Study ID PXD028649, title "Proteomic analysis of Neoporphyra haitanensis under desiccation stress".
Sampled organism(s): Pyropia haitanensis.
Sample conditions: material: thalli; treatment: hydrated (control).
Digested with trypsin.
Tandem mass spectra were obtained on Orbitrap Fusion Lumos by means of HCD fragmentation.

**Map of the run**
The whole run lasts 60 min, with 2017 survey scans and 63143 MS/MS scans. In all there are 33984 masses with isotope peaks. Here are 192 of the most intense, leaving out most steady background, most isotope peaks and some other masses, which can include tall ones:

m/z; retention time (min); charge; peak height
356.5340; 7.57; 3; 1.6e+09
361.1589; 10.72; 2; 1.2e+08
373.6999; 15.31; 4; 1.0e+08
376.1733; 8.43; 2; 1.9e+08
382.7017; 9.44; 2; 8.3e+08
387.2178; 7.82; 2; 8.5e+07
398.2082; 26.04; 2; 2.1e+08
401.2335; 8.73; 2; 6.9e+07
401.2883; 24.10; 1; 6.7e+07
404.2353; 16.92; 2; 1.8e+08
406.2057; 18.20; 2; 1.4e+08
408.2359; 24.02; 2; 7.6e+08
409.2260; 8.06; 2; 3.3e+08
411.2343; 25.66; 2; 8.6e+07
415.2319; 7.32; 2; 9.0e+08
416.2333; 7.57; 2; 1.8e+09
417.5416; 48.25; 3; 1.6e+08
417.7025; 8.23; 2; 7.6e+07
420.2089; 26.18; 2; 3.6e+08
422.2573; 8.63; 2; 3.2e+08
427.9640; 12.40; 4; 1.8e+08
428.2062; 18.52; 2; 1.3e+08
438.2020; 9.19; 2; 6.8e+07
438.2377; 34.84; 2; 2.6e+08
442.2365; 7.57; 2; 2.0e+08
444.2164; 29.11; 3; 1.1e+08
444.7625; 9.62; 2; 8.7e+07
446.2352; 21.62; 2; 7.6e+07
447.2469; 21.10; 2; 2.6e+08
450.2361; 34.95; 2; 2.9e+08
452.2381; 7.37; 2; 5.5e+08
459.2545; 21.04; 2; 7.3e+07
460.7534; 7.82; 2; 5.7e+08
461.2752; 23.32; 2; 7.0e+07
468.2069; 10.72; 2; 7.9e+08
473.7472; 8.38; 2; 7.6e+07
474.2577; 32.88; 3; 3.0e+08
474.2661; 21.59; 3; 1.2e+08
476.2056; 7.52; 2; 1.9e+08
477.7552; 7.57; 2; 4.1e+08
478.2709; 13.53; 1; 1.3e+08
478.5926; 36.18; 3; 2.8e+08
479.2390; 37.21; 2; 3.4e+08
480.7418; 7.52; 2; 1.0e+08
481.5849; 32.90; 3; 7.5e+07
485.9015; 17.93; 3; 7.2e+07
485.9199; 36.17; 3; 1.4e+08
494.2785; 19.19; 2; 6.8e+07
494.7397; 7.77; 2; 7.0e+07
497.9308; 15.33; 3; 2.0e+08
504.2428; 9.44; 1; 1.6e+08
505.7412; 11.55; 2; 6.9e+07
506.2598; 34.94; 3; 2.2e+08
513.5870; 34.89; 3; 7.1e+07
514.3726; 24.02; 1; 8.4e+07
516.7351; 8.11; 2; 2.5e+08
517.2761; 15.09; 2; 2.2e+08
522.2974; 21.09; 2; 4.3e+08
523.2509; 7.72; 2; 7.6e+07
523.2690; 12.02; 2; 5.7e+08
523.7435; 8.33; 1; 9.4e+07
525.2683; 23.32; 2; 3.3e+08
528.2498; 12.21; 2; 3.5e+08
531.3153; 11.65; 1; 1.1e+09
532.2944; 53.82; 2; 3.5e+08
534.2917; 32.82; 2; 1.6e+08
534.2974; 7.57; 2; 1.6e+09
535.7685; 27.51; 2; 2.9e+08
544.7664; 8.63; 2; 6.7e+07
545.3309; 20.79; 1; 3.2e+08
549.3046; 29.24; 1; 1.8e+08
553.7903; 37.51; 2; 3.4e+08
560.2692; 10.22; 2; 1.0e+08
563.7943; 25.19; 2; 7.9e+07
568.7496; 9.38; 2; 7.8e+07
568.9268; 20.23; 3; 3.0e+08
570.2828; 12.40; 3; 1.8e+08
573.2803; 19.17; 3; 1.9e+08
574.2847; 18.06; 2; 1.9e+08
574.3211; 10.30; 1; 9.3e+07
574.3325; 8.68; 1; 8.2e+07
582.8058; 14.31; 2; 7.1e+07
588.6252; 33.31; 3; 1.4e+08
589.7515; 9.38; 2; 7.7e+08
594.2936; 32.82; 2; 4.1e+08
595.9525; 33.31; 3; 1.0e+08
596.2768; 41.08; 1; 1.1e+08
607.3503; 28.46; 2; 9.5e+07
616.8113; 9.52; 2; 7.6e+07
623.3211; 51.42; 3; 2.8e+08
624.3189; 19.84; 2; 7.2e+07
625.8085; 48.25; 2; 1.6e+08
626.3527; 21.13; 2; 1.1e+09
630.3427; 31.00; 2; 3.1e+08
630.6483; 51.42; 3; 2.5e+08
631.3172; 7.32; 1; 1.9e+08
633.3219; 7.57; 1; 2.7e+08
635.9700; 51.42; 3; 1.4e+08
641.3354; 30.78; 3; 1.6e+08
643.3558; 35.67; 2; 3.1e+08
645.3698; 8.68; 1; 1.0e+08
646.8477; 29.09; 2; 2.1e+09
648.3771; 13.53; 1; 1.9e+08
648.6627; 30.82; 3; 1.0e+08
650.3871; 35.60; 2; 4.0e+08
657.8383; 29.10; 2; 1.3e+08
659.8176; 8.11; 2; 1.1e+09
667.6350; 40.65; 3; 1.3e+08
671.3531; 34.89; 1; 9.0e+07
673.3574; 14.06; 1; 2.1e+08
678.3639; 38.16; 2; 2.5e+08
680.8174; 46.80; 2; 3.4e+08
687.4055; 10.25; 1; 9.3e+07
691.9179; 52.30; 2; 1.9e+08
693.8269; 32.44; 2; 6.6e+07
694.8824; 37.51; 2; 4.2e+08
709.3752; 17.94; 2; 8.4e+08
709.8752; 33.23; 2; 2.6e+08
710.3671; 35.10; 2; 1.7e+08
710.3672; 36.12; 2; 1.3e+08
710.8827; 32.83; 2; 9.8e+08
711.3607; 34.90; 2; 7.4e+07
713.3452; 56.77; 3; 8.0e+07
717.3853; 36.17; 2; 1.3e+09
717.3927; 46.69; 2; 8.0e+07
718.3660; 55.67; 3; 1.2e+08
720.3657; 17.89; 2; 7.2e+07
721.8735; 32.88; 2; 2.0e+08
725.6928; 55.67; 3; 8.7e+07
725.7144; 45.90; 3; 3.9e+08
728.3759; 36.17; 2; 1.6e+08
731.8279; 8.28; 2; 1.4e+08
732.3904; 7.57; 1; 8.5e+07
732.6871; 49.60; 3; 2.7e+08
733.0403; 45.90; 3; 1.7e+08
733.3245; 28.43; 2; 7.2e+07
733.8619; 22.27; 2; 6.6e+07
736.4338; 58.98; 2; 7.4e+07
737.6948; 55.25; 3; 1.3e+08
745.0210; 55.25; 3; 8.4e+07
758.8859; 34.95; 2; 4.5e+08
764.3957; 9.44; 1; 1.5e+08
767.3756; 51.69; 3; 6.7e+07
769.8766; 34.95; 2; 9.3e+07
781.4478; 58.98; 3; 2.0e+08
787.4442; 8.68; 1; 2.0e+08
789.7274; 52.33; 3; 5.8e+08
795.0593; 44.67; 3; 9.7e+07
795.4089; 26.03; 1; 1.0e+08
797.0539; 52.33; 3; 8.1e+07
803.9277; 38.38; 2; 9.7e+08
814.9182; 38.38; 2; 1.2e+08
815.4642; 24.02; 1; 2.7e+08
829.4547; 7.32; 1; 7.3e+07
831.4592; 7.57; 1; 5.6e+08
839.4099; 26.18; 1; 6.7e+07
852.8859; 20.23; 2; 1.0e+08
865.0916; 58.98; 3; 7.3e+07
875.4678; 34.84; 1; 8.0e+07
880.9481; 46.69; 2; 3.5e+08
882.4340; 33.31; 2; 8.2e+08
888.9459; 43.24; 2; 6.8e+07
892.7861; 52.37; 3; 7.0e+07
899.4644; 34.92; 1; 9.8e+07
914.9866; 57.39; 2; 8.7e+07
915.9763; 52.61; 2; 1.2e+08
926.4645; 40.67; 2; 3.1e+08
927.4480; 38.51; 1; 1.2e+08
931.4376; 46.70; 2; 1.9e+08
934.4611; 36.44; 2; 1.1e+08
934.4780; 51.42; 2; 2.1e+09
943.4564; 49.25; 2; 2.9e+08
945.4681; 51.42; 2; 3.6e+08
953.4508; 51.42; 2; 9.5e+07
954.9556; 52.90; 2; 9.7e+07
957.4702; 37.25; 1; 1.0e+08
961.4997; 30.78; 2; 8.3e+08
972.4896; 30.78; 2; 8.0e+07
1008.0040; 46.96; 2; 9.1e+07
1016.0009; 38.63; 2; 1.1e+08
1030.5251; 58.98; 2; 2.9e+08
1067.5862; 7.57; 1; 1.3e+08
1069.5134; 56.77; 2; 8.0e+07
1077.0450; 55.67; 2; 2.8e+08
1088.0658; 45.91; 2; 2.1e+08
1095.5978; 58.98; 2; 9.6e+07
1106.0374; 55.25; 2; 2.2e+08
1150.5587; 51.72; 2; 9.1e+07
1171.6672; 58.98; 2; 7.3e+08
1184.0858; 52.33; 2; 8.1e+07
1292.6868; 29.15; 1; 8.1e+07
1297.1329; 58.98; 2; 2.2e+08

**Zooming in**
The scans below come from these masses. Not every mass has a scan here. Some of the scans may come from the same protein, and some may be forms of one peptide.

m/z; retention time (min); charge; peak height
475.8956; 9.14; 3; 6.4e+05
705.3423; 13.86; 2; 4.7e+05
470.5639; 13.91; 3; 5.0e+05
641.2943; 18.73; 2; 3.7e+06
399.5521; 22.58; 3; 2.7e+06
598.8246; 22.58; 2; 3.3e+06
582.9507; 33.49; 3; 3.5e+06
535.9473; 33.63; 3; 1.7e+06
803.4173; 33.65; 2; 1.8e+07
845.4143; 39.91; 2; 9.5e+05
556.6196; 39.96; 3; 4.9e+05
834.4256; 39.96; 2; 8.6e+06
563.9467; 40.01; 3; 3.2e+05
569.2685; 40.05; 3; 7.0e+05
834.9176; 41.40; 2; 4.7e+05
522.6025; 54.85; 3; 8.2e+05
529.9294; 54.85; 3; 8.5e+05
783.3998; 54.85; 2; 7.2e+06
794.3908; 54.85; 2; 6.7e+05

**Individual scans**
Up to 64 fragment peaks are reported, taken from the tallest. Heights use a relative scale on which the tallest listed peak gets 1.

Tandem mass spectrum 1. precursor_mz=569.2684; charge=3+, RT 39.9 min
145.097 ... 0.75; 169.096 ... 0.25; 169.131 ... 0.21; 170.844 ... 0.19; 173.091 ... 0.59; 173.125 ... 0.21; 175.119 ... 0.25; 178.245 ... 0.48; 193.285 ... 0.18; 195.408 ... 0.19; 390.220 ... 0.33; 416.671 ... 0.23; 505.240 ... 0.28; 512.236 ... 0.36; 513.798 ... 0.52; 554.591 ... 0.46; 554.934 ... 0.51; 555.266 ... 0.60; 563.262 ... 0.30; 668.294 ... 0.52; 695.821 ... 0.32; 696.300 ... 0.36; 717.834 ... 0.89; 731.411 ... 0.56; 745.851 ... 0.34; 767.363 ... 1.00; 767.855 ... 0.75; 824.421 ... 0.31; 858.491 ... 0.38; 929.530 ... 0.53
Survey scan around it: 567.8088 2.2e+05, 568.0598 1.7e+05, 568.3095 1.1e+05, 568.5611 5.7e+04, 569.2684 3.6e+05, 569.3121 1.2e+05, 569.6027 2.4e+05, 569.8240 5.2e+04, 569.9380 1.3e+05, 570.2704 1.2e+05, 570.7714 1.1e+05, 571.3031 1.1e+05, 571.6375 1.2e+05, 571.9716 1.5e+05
Identified fragments: no assignments
Ranking: no confident match

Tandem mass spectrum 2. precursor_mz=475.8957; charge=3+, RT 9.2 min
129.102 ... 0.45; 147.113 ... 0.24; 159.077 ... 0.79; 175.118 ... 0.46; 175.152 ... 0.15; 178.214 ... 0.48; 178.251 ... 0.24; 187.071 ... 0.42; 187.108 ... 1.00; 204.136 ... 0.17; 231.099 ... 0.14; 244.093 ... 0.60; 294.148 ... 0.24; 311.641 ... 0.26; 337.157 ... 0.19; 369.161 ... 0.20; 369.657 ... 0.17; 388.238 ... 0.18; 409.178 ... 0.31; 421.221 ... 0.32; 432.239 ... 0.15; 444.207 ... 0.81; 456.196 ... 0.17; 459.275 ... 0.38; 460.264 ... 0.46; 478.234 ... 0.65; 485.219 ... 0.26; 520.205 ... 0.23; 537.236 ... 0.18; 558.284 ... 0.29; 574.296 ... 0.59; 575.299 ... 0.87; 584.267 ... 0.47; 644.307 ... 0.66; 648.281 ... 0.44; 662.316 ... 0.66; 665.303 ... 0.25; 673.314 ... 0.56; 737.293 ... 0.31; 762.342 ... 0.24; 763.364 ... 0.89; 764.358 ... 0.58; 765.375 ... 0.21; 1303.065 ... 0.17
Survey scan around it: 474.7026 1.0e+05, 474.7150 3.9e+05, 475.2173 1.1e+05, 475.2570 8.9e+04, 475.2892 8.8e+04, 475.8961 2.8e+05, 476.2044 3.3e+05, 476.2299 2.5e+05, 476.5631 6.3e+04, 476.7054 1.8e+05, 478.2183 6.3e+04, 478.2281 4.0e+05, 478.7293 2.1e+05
Identified fragments:
* 147.113 = y1
* 294.148 = y2
* 409.178 = y3
* 537.236 = y4
* 665.303 = y5
* 764.358 = y6
* 478.234 = b4
* 662.316 = b6
* 129.102 = y1-H2O
* 520.205 = y4-NH3
* 644.307 = b6-H2O
Ranking:
1. KFSDPSVQQDM[+15.9949]K: very high, 99%
From: Uncharacterized protein (I4F81_002479, A0ACC3BQT9, Pyropia yezoensis)

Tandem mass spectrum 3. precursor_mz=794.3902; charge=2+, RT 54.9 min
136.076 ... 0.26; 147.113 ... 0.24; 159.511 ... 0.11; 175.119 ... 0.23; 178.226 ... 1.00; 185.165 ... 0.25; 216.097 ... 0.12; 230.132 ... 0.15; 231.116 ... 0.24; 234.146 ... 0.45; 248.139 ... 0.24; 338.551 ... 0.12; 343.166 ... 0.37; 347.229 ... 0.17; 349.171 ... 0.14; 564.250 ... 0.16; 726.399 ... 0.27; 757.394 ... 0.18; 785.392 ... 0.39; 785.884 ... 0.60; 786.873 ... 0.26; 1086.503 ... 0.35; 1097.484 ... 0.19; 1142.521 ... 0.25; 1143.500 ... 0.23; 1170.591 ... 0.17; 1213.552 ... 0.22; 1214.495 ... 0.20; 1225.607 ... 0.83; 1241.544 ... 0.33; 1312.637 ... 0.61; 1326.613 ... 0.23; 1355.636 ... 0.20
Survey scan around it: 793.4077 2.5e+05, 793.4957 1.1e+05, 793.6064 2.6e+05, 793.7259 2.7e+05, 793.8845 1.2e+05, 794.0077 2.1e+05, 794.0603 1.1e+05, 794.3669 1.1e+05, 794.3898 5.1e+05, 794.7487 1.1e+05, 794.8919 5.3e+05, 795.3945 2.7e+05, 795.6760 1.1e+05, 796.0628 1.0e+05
Identified fragments:
* 147.113 = y1
* 234.146 = y2
* 347.229 = y3
* 1225.607 = y11
* 1312.637 = y12
* 1241.544 = b11
* 248.139 = a2
* 1213.552 = a11
* 785.392 = parent-H2O^2
Ranking:
1. QFSPEEISAMVLSK + a sodium ion in place of a proton (+21.982 Da) (site open): low, 40%
From: Uncharacterized protein (I4F81_002479, A0ACC3BQT9, Pyropia yezoensis), if the peptide is right

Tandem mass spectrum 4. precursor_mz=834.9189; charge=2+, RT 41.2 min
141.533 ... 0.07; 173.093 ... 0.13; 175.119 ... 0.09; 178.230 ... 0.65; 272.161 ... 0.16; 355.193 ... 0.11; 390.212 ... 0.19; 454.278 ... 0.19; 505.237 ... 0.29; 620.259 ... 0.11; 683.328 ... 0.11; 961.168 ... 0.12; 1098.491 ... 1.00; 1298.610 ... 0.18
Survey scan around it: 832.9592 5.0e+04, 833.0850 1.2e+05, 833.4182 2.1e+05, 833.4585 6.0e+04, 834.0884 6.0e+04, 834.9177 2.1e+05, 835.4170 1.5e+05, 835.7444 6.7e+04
Identified fragments:
* 175.119 = y1
* 390.212 = y3
* 505.237 = y4
* 620.259 = y5
* 1098.491 = y9
* 1298.610 = y11
* 173.093 = b2
* 272.161 = b3
Ranking:
1. TAVVTVPAYFN[+0.9840]DSQR: very high, 98%
From: Uncharacterized protein (I4F81_002479, A0ACC3BQT9, Pyropia yezoensis)

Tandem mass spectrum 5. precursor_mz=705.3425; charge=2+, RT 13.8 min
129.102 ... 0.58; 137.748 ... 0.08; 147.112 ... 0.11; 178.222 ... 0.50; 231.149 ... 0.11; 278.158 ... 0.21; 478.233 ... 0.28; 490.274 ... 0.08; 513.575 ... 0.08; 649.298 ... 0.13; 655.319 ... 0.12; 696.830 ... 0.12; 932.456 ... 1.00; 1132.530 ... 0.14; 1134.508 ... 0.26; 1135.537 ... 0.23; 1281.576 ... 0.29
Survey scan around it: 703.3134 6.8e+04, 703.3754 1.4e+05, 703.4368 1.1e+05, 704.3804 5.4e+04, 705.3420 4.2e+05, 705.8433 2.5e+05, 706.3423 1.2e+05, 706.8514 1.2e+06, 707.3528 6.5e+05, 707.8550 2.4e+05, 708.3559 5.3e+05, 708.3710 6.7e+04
Compared with scan 2, the neutral mass is about 15.99 Da lighter. The peaks in common include that scan's b4 and y1. Moved by the same mass: that scan's y2 to 278.158, y5 to 649.298.
Identified fragments:
* 147.112 = y1
* 278.158 = y2
* 649.298 = y5
* 932.456 = y8
* 1134.508 = y10
* 1281.576 = y11
* 478.233 = b4
* 1132.530 = b10
* 129.102 = y1-H2O
* 696.830 = parent-NH3^2
Ranking:
1. KFSDPSVQQDMK: very high, 99%
From: Uncharacterized protein (I4F81_002479, A0ACC3BQT9, Pyropia yezoensis)

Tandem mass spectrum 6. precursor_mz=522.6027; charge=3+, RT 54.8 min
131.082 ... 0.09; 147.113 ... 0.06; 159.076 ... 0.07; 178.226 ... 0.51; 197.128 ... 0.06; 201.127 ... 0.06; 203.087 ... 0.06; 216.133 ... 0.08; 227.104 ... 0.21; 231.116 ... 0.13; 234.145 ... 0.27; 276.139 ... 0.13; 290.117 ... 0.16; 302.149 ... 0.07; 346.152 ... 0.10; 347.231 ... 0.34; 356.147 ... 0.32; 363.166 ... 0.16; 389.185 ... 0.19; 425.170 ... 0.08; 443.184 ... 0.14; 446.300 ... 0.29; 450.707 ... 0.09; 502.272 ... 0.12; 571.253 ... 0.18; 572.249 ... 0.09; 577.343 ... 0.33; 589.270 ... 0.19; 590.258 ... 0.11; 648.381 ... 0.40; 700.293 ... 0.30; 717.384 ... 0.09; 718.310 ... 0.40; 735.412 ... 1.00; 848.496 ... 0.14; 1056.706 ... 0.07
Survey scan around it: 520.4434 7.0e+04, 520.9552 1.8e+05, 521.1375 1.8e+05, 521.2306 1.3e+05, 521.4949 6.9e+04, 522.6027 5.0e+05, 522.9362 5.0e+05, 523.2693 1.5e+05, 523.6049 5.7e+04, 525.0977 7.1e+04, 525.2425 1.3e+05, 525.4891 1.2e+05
Identified fragments:
* 147.113 = y1
* 234.145 = y2
* 347.231 = y3
* 446.300 = y4
* 577.343 = y5
* 648.381 = y6
* 735.412 = y7
* 848.496 = y8
* 276.139 = b2
* 363.166 = b3
* 589.270 = b5
* 718.310 = b6
* 216.133 = y2-H2O
* 571.253 = b5-H2O
* 700.293 = b6-H2O
* 131.082 = int(SA-CO)
* 159.076 = int(SA)
* 203.087 = int(AM)
* 227.104 = int(PE)
* 231.116 = int(MV)
* 290.117 = int(SAM)
* 356.147 = int(PEE)
* 389.185 = int(SAMV)
Ranking:
1. QFSPEEISAMVLSK: very high, 99%
From: Uncharacterized protein (I4F81_002479, A0ACC3BQT9, Pyropia yezoensis)

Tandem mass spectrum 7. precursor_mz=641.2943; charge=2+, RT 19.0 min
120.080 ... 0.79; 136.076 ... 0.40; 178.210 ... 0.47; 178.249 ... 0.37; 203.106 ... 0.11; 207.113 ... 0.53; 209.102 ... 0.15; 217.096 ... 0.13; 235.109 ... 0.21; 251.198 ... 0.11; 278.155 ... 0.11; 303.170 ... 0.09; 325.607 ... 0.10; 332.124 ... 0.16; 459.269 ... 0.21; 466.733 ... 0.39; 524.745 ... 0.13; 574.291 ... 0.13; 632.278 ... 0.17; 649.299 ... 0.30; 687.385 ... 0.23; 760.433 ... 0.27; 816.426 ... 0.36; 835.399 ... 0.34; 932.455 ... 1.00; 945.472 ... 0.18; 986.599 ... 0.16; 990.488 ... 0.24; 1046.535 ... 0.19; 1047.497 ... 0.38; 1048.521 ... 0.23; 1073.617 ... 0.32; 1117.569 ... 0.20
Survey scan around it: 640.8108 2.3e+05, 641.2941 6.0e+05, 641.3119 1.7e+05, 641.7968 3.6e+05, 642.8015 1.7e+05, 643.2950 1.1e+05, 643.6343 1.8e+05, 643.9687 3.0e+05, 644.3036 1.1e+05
Relative to scan 5, this peptide measures about 128.10 Da lighter. Recurring here: scan 5's y2, y5 and y8.
Identified fragments:
* 278.155 = y2
* 649.299 = y5
* 835.399 = y7
* 932.455 = y8
* 466.733 = y8^2
* 1047.497 = y9
* 235.109 = b2
* 217.096 = b2-H2O
* 332.124 = b3-H2O
* 207.113 = a2
* 120.080 = immonium F
Ranking:
1. FSDPSVQQDMK: very high, 99%
From: Uncharacterized protein (I4F81_002479, A0ACC3BQT9, Pyropia yezoensis)

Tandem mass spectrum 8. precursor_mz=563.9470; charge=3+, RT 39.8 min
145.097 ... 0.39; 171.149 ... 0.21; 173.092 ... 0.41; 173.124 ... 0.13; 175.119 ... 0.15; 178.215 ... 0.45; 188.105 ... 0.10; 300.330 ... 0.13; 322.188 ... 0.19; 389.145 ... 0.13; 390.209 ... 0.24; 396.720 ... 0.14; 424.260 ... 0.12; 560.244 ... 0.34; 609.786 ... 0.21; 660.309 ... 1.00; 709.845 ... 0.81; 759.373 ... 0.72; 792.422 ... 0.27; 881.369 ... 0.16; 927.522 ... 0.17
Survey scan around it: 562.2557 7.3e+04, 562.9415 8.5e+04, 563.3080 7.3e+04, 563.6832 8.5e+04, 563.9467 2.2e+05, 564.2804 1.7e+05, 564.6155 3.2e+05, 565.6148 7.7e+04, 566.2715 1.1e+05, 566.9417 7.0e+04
Against scan 4, this peptide measures about 21.00 Da heavier. The peaks in common include scan 4's b2, y1 and y3.
Identified fragments:
* 175.119 = y1
* 390.209 = y3
* 560.244 = y9^2
* 609.786 = y10^2
* 660.309 = y11^2
* 709.845 = y12^2
* 759.373 = y13^2
* 173.092 = b2
* 145.097 = a2
Ranking:
1. TAVVTVPAYFNDSQR with a sodium ion in place of a proton (+21.982 Da); the site is not settled: high, 90%
From: Uncharacterized protein (I4F81_002479, A0ACC3BQT9, Pyropia yezoensis)

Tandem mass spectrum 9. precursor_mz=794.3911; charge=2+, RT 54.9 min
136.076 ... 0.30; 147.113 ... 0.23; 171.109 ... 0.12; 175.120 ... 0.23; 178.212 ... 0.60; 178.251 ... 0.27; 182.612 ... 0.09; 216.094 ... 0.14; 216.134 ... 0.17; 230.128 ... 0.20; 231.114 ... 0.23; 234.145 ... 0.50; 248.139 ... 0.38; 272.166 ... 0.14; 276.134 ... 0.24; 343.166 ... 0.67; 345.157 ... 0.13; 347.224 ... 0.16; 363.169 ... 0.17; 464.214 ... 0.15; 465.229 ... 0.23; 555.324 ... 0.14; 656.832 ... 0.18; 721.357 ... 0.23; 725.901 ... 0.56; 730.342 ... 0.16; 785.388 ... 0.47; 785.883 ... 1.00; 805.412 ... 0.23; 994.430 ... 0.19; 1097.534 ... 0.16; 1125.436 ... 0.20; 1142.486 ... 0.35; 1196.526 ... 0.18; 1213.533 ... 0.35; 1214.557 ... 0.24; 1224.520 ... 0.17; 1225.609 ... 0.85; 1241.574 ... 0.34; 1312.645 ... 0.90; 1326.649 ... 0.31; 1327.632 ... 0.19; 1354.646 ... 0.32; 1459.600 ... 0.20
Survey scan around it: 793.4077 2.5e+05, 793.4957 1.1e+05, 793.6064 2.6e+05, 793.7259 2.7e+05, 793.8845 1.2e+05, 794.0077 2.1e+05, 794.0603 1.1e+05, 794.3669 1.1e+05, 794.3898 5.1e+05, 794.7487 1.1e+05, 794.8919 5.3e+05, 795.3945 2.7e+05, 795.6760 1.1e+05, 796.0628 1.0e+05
Identified fragments:
* 147.113 = y1
* 234.145 = y2
* 347.224 = y3
* 1225.609 = y11
* 1312.645 = y12
* 656.832 = y12^2
* 276.134 = b2
* 363.169 = b3
* 1142.486 = b10
* 1354.646 = b12
* 216.134 = y2-H2O
* 721.357 = y13-H2O^2
* 345.157 = b3-H2O
* 994.430 = b9-NH3
* 1125.436 = b10-NH3
* 1224.520 = b11-NH3
* 248.139 = a2
* 785.388 = parent-H2O^2
* 785.883 = parent-NH3^2
Ranking:
1. QFSPEEISAMVLSK with a sodium ion in place of a proton (+21.982 Da); the site is not settled: low, 40%
From: Uncharacterized protein (I4F81_002479, A0ACC3BQT9, Pyropia yezoensis), if the peptide is right

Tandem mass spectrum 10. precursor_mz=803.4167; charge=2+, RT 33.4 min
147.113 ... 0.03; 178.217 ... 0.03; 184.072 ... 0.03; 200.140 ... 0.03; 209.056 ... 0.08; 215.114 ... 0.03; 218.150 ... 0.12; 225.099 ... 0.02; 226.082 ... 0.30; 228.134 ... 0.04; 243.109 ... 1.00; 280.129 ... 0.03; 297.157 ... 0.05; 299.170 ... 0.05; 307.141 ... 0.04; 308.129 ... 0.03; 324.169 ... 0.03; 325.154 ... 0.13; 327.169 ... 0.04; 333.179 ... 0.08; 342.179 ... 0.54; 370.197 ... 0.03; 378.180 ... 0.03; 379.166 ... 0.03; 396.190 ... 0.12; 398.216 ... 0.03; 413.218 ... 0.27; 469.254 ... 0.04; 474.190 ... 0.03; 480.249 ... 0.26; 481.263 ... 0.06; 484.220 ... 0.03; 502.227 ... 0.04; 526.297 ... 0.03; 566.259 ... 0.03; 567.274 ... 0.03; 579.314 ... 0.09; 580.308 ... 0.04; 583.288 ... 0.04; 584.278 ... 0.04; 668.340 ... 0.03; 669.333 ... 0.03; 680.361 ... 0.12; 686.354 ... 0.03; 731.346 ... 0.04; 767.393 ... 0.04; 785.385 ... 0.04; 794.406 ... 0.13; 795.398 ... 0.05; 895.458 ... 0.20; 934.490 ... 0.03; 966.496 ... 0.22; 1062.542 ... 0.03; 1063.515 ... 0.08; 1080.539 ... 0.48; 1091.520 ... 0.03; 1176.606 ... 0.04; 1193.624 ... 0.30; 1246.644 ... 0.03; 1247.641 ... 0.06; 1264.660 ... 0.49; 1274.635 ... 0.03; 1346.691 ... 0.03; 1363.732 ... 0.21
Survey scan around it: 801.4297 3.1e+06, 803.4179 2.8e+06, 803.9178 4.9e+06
Identified fragments:
* 147.113 = y1
* 218.150 = y2
* 333.179 = y3
* 480.249 = y4
* 579.314 = y5
* 680.361 = y6
* 794.406 = y7
* 895.458 = y8
* 966.496 = y9
* 1080.539 = y10
* 1193.624 = y11
* 1264.660 = y12
* 1363.732 = y13
* 243.109 = b2
* 342.179 = b3
* 413.218 = b4
* 526.297 = b5
* 200.140 = y2-H2O
* 1062.542 = y10-H2O
* 1063.515 = y10-NH3
* 1176.606 = y11-NH3
* 1246.644 = y12-H2O
* 1247.641 = y12-NH3
* 1346.691 = y13-NH3
* 225.099 = b2-H2O
* 226.082 = b2-NH3
* 324.169 = b3-H2O
* 325.154 = b3-NH3
* 396.190 = b4-NH3
* 795.398 = b8-NH3
* 215.114 = a2
* 228.134 = int(QV)
* 299.170 = int(QVA)
Ranking:
1. NQVAINATNTVFDAK: very high, 99%
From: Uncharacterized protein (I4F81_002479, A0ACC3BQT9, Pyropia yezoensis)

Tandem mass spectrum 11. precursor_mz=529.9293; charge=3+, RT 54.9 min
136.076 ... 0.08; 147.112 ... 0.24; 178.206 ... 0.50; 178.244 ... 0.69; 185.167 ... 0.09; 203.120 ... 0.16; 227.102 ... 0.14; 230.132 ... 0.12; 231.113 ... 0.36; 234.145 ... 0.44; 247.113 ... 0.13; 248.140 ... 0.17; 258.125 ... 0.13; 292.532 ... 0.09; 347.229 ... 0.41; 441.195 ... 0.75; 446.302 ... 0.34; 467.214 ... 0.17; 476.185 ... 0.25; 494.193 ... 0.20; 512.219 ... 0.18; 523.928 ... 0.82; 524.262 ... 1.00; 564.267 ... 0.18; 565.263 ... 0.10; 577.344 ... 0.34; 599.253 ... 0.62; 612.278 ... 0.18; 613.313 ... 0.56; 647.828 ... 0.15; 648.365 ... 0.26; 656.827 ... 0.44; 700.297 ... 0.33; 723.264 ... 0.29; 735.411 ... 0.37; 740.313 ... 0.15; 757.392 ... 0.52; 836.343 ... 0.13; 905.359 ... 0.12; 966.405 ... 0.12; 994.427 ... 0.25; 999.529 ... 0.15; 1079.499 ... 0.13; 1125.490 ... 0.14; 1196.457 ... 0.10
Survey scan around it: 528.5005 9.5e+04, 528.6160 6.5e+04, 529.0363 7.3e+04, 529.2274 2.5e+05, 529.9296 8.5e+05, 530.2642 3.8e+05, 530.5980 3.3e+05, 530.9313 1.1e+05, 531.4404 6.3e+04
Compared with scan 6, this peptide measures about 21.98 Da heavier. Recurring here: scan 6's y1, y2, y3, y4, y5, y6 and y7.
Identified fragments:
* 147.112 = y1
* 234.145 = y2
* 347.229 = y3
* 446.302 = y4
* 577.344 = y5
* 648.365 = y6
* 735.411 = y7
* 999.529 = y9
* 613.313 = y11^2
* 656.827 = y12^2
* 647.828 = y12-H2O^2
* 258.125 = b2-H2O
* 723.264 = b6-NH3
* 836.343 = b7-NH3
* 994.427 = b9-NH3
* 248.140 = a2
* 523.928 = parent-H2O^3
* 524.262 = parent-NH3^3
* 227.102 = int(PE)
Ranking:
1. QFSPEEISAMVLSK with a sodium ion in place of a proton (+21.982 Da) (unlocalised): high, 90%
From: Uncharacterized protein (I4F81_002479, A0ACC3BQT9, Pyropia yezoensis)

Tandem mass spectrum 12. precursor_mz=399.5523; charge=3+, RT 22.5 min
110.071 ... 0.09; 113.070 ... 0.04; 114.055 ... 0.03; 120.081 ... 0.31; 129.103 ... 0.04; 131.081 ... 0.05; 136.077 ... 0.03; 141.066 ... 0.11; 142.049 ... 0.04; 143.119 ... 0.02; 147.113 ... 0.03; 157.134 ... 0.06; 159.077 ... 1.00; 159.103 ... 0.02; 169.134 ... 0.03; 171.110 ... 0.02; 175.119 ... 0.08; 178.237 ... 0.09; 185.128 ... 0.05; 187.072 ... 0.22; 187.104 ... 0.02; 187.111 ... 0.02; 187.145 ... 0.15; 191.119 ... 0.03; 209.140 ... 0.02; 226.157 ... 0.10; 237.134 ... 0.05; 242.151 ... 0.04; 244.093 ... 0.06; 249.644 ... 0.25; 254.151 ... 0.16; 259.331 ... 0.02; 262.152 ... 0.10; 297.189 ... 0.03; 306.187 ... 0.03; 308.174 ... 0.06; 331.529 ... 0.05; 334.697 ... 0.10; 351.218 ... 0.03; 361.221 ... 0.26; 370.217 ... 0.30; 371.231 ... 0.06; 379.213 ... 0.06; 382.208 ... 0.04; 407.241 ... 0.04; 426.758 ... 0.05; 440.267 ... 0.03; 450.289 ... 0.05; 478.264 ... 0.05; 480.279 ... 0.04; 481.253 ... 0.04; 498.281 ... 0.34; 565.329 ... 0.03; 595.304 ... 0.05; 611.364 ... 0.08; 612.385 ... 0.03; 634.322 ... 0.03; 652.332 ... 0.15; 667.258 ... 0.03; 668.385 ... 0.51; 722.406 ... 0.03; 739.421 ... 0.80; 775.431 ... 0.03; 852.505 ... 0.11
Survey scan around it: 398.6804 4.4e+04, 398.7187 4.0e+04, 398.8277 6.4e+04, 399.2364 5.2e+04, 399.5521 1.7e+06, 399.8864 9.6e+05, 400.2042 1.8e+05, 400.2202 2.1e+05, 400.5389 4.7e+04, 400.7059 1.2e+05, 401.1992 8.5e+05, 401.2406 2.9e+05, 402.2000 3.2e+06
Identified fragments:
* 175.119 = y1
* 262.152 = y2
* 361.221 = y3
* 498.281 = y4
* 249.644 = y4^2
* 611.364 = y5
* 306.187 = y5^2
* 668.385 = y6
* 334.697 = y6^2
* 739.421 = y7
* 370.217 = y7^2
* 852.505 = y8
* 426.758 = y8^2
* 187.072 = b2
* 244.093 = b3
* 481.253 = y4-NH3
* 159.077 = a2
* 157.134 = int(IA-CO)
* 185.128 = int(IA)
* 209.140 = int(HV-CO)
* 237.134 = int(HV)
* 242.151 = int(IAG)
* 308.174 = int(GLH)
* 379.213 = int(AGLH)
* 407.241 = int(GLHV)
* 110.071 = immonium H
Ranking:
1. DAGTIAGLHVSR: very high, 99%
From: Uncharacterized protein (I4F81_002479, A0ACC3BQT9, Pyropia yezoensis)

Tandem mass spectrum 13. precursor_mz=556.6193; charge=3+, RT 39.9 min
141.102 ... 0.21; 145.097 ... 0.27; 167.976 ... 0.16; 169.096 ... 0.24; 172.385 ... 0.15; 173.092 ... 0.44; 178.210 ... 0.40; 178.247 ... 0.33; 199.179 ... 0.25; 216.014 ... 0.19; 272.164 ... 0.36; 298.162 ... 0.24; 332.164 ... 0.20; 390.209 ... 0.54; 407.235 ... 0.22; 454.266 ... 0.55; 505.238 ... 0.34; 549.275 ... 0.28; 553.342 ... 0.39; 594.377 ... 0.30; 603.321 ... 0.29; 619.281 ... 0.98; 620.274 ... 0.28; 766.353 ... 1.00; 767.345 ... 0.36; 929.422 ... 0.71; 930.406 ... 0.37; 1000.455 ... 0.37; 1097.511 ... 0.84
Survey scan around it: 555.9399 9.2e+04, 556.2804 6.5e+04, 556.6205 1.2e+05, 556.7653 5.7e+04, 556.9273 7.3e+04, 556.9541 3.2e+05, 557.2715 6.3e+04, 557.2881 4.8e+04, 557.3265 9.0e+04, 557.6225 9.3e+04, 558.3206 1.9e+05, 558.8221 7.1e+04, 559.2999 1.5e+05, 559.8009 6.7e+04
Against scan 4, this peptide measures about 0.99 Da lighter. Recurring here: scan 4's b2, b3, y3 and y4. Shifted by that mass: that scan's y5 to 619.281, y9 to 1097.511.
Identified fragments:
* 390.209 = y3
* 505.238 = y4
* 619.281 = y5
* 766.353 = y6
* 929.422 = y7
* 1000.455 = y8
* 1097.511 = y9
* 173.092 = b2
* 272.164 = b3
* 454.266 = b5-H2O
* 553.342 = b6-H2O
* 145.097 = a2
* 332.164 = int(PAY)
Ranking:
1. TAVVTVPAYFNDSQR: very high, 99%
From: Uncharacterized protein (I4F81_002479, A0ACC3BQT9, Pyropia yezoensis)

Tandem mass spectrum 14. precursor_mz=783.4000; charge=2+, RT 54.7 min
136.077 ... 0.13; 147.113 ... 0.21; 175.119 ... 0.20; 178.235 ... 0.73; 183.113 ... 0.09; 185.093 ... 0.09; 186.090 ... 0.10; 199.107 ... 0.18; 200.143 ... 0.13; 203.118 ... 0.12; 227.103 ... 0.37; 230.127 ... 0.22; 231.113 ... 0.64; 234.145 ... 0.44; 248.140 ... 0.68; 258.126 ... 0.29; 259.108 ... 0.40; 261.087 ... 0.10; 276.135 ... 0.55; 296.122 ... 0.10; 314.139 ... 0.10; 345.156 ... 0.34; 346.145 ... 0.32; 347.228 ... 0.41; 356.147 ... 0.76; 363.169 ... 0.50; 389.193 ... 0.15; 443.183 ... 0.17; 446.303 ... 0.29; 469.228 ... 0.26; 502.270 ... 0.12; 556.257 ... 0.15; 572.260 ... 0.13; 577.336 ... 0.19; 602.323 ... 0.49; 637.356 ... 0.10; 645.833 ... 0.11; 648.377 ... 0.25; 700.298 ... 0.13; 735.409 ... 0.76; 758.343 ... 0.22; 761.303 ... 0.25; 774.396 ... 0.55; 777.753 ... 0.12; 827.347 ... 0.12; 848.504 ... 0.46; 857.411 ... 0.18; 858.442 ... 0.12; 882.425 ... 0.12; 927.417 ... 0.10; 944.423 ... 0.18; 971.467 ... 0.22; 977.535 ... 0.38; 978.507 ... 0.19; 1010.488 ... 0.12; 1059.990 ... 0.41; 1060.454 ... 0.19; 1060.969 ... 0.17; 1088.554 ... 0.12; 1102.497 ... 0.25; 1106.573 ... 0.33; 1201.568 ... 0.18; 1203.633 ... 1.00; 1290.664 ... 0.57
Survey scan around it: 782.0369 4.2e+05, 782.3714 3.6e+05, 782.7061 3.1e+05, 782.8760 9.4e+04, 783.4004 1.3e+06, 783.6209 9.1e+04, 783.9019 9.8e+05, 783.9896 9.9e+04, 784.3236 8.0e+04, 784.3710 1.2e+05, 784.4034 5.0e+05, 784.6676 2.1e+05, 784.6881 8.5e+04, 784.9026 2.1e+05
The same neutral mass as scan 6, at another charge and at about the same time. The peaks in common include scan 6's y1, y2, y3, y4, y5, y6, y7 and y8.
Identified fragments:
* 147.113 = y1
* 234.145 = y2
* 347.228 = y3
* 446.303 = y4
* 577.336 = y5
* 648.377 = y6
* 735.409 = y7
* 848.504 = y8
* 977.535 = y9
* 1106.573 = y10
* 1203.633 = y11
* 602.323 = y11^2
* 1290.664 = y12
* 645.833 = y12^2
* 276.135 = b2
* 363.169 = b3
* 1088.554 = y10-H2O
* 258.126 = b2-H2O
* 259.108 = b2-NH3
* 345.156 = b3-H2O
* 346.145 = b3-NH3
* 700.298 = b6-H2O
* 1102.497 = b10-H2O
* 1201.568 = b11-H2O
* 248.140 = a2
* 774.396 = parent-H2O^2
* 185.093 = int(SP)
* 199.107 = int(PE-CO)
* 227.103 = int(PE)
* 356.147 = int(PEE)
* 469.228 = int(PEEI)
Ranking:
1. QFSPEEISAMVLSK: very high, 99%
From: Uncharacterized protein (I4F81_002479, A0ACC3BQT9, Pyropia yezoensis)

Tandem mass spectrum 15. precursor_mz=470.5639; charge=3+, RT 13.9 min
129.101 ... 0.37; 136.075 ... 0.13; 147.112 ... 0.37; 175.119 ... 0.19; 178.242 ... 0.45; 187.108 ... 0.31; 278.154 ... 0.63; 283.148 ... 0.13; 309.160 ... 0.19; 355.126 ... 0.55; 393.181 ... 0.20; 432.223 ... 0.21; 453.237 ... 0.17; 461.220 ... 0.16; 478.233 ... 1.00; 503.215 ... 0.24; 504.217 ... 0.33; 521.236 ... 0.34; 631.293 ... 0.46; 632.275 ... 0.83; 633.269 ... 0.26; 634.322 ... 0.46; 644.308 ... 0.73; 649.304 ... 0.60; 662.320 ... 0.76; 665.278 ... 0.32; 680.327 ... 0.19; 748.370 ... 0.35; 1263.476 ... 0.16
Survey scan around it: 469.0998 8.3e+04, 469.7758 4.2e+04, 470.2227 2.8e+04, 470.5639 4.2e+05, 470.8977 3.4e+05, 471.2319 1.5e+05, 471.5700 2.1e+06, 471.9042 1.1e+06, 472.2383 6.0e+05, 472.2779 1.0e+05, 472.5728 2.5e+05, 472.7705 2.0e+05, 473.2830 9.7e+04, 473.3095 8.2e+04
Same neutral mass as scan 5, in a different charge state and at about the same time. The peaks in common include that scan's b4, y1, y2 and y5.
Identified fragments:
* 147.112 = y1
* 278.154 = y2
* 393.181 = y3
* 521.236 = y4
* 649.304 = y5
* 748.370 = y6
* 478.233 = b4
* 662.320 = b6
* 632.275 = b11^2
* 129.101 = y1-H2O
* 504.217 = y4-NH3
* 631.293 = y5-H2O
* 644.308 = b6-H2O
* 634.322 = a6
* 187.108 = int(SV)
Ranking:
1. KFSDPSVQQDMK: very high, 99%
From: Uncharacterized protein (I4F81_002479, A0ACC3BQT9, Pyropia yezoensis)

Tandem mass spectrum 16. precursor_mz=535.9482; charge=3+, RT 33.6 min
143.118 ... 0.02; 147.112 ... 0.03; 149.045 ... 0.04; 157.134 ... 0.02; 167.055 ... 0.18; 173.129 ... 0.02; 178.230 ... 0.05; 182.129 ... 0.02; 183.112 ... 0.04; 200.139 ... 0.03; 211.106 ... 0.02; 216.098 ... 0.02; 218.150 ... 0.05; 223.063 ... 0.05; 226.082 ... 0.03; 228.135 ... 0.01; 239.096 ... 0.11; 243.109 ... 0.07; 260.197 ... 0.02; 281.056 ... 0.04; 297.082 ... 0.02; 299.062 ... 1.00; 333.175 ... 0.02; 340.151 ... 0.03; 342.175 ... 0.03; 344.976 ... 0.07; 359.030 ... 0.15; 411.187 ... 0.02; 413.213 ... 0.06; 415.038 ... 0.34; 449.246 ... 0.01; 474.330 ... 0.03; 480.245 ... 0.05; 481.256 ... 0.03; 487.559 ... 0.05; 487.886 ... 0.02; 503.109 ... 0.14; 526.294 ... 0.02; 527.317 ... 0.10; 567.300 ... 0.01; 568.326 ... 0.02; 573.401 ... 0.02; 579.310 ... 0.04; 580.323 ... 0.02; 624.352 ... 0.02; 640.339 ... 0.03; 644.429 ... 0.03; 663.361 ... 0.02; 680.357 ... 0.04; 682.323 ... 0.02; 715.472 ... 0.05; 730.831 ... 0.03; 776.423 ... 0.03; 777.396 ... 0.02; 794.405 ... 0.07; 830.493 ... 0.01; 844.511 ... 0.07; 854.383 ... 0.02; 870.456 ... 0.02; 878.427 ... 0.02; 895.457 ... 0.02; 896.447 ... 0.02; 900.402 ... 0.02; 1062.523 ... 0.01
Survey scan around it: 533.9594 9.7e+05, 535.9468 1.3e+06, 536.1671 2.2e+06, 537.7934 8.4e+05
Same neutral mass as scan 10, in a different charge state and at about the same time. Shared peaks include that scan's y1, y2, y3, y4, y5, y6, y7 and y8.
Identified fragments:
* 147.112 = y1
* 218.150 = y2
* 333.175 = y3
* 480.245 = y4
* 579.310 = y5
* 680.357 = y6
* 794.405 = y7
* 895.457 = y8
* 243.109 = b2
* 342.175 = b3
* 413.213 = b4
* 526.294 = b5
* 640.339 = b6
* 200.139 = y2-H2O
* 878.427 = y8-NH3
* 1062.523 = y10-H2O
* 226.082 = b2-NH3
Ranking:
1. NQVAINATNTVFDAK: very high, 99%
From: Uncharacterized protein (I4F81_002479, A0ACC3BQT9, Pyropia yezoensis)

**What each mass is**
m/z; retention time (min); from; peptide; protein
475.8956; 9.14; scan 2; KFSDPSVQQDM[+15.9949]K; Uncharacterized protein (A0ACC3BQT9)
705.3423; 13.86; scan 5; KFSDPSVQQDMK; Uncharacterized protein (A0ACC3BQT9)
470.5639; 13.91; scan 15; KFSDPSVQQDMK; Uncharacterized protein (A0ACC3BQT9)
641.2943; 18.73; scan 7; FSDPSVQQDMK; Uncharacterized protein (A0ACC3BQT9)
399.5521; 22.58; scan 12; DAGTIAGLHVSR; Uncharacterized protein (A0ACC3BQT9)
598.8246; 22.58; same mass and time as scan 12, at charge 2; DAGTIAGLHVSR; Uncharacterized protein (A0ACC3BQT9)
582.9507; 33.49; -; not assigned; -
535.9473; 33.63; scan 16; NQVAINATNTVFDAK; Uncharacterized protein (A0ACC3BQT9)
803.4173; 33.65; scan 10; NQVAINATNTVFDAK; Uncharacterized protein (A0ACC3BQT9)
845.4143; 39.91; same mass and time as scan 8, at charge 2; TAVVTVPAYFNDSQR with a sodium ion in place of a proton (+21.982 Da) (unlocalised); Uncharacterized protein (A0ACC3BQT9)
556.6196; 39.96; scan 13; TAVVTVPAYFNDSQR; Uncharacterized protein (A0ACC3BQT9)
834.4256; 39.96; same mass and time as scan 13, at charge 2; TAVVTVPAYFNDSQR; Uncharacterized protein (A0ACC3BQT9)
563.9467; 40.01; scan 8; TAVVTVPAYFNDSQR + a sodium ion in place of a proton (+21.982 Da) (site open); Uncharacterized protein (A0ACC3BQT9)
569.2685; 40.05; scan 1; not assigned; -
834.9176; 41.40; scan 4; TAVVTVPAYFN[+0.9840]DSQR; Uncharacterized protein (A0ACC3BQT9)
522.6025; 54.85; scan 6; QFSPEEISAMVLSK; Uncharacterized protein (A0ACC3BQT9)
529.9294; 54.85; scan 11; QFSPEEISAMVLSK with a sodium ion in place of a proton (+21.982 Da) (unlocalised); Uncharacterized protein (A0ACC3BQT9)
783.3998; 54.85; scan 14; QFSPEEISAMVLSK; Uncharacterized protein (A0ACC3BQT9)
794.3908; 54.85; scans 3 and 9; QFSPEEISAMVLSK with a sodium ion in place of a proton (+21.982 Da); the site is not settled (only a guess); Uncharacterized protein (A0ACC3BQT9), if the peptide is right

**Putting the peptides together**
- Scans 2, 4, 5, 6, 7, 8, 10, 11, 12, 13, 14, 15 and 16: 6 peptides of Uncharacterized protein (I4F81_002479, A0ACC3BQT9, Pyropia yezoensis). These scans cover residues 63-77, 83-94, 120-133, 148-162 and 167-178 of its 663 residues. Scans 3 and 9 may belong here too.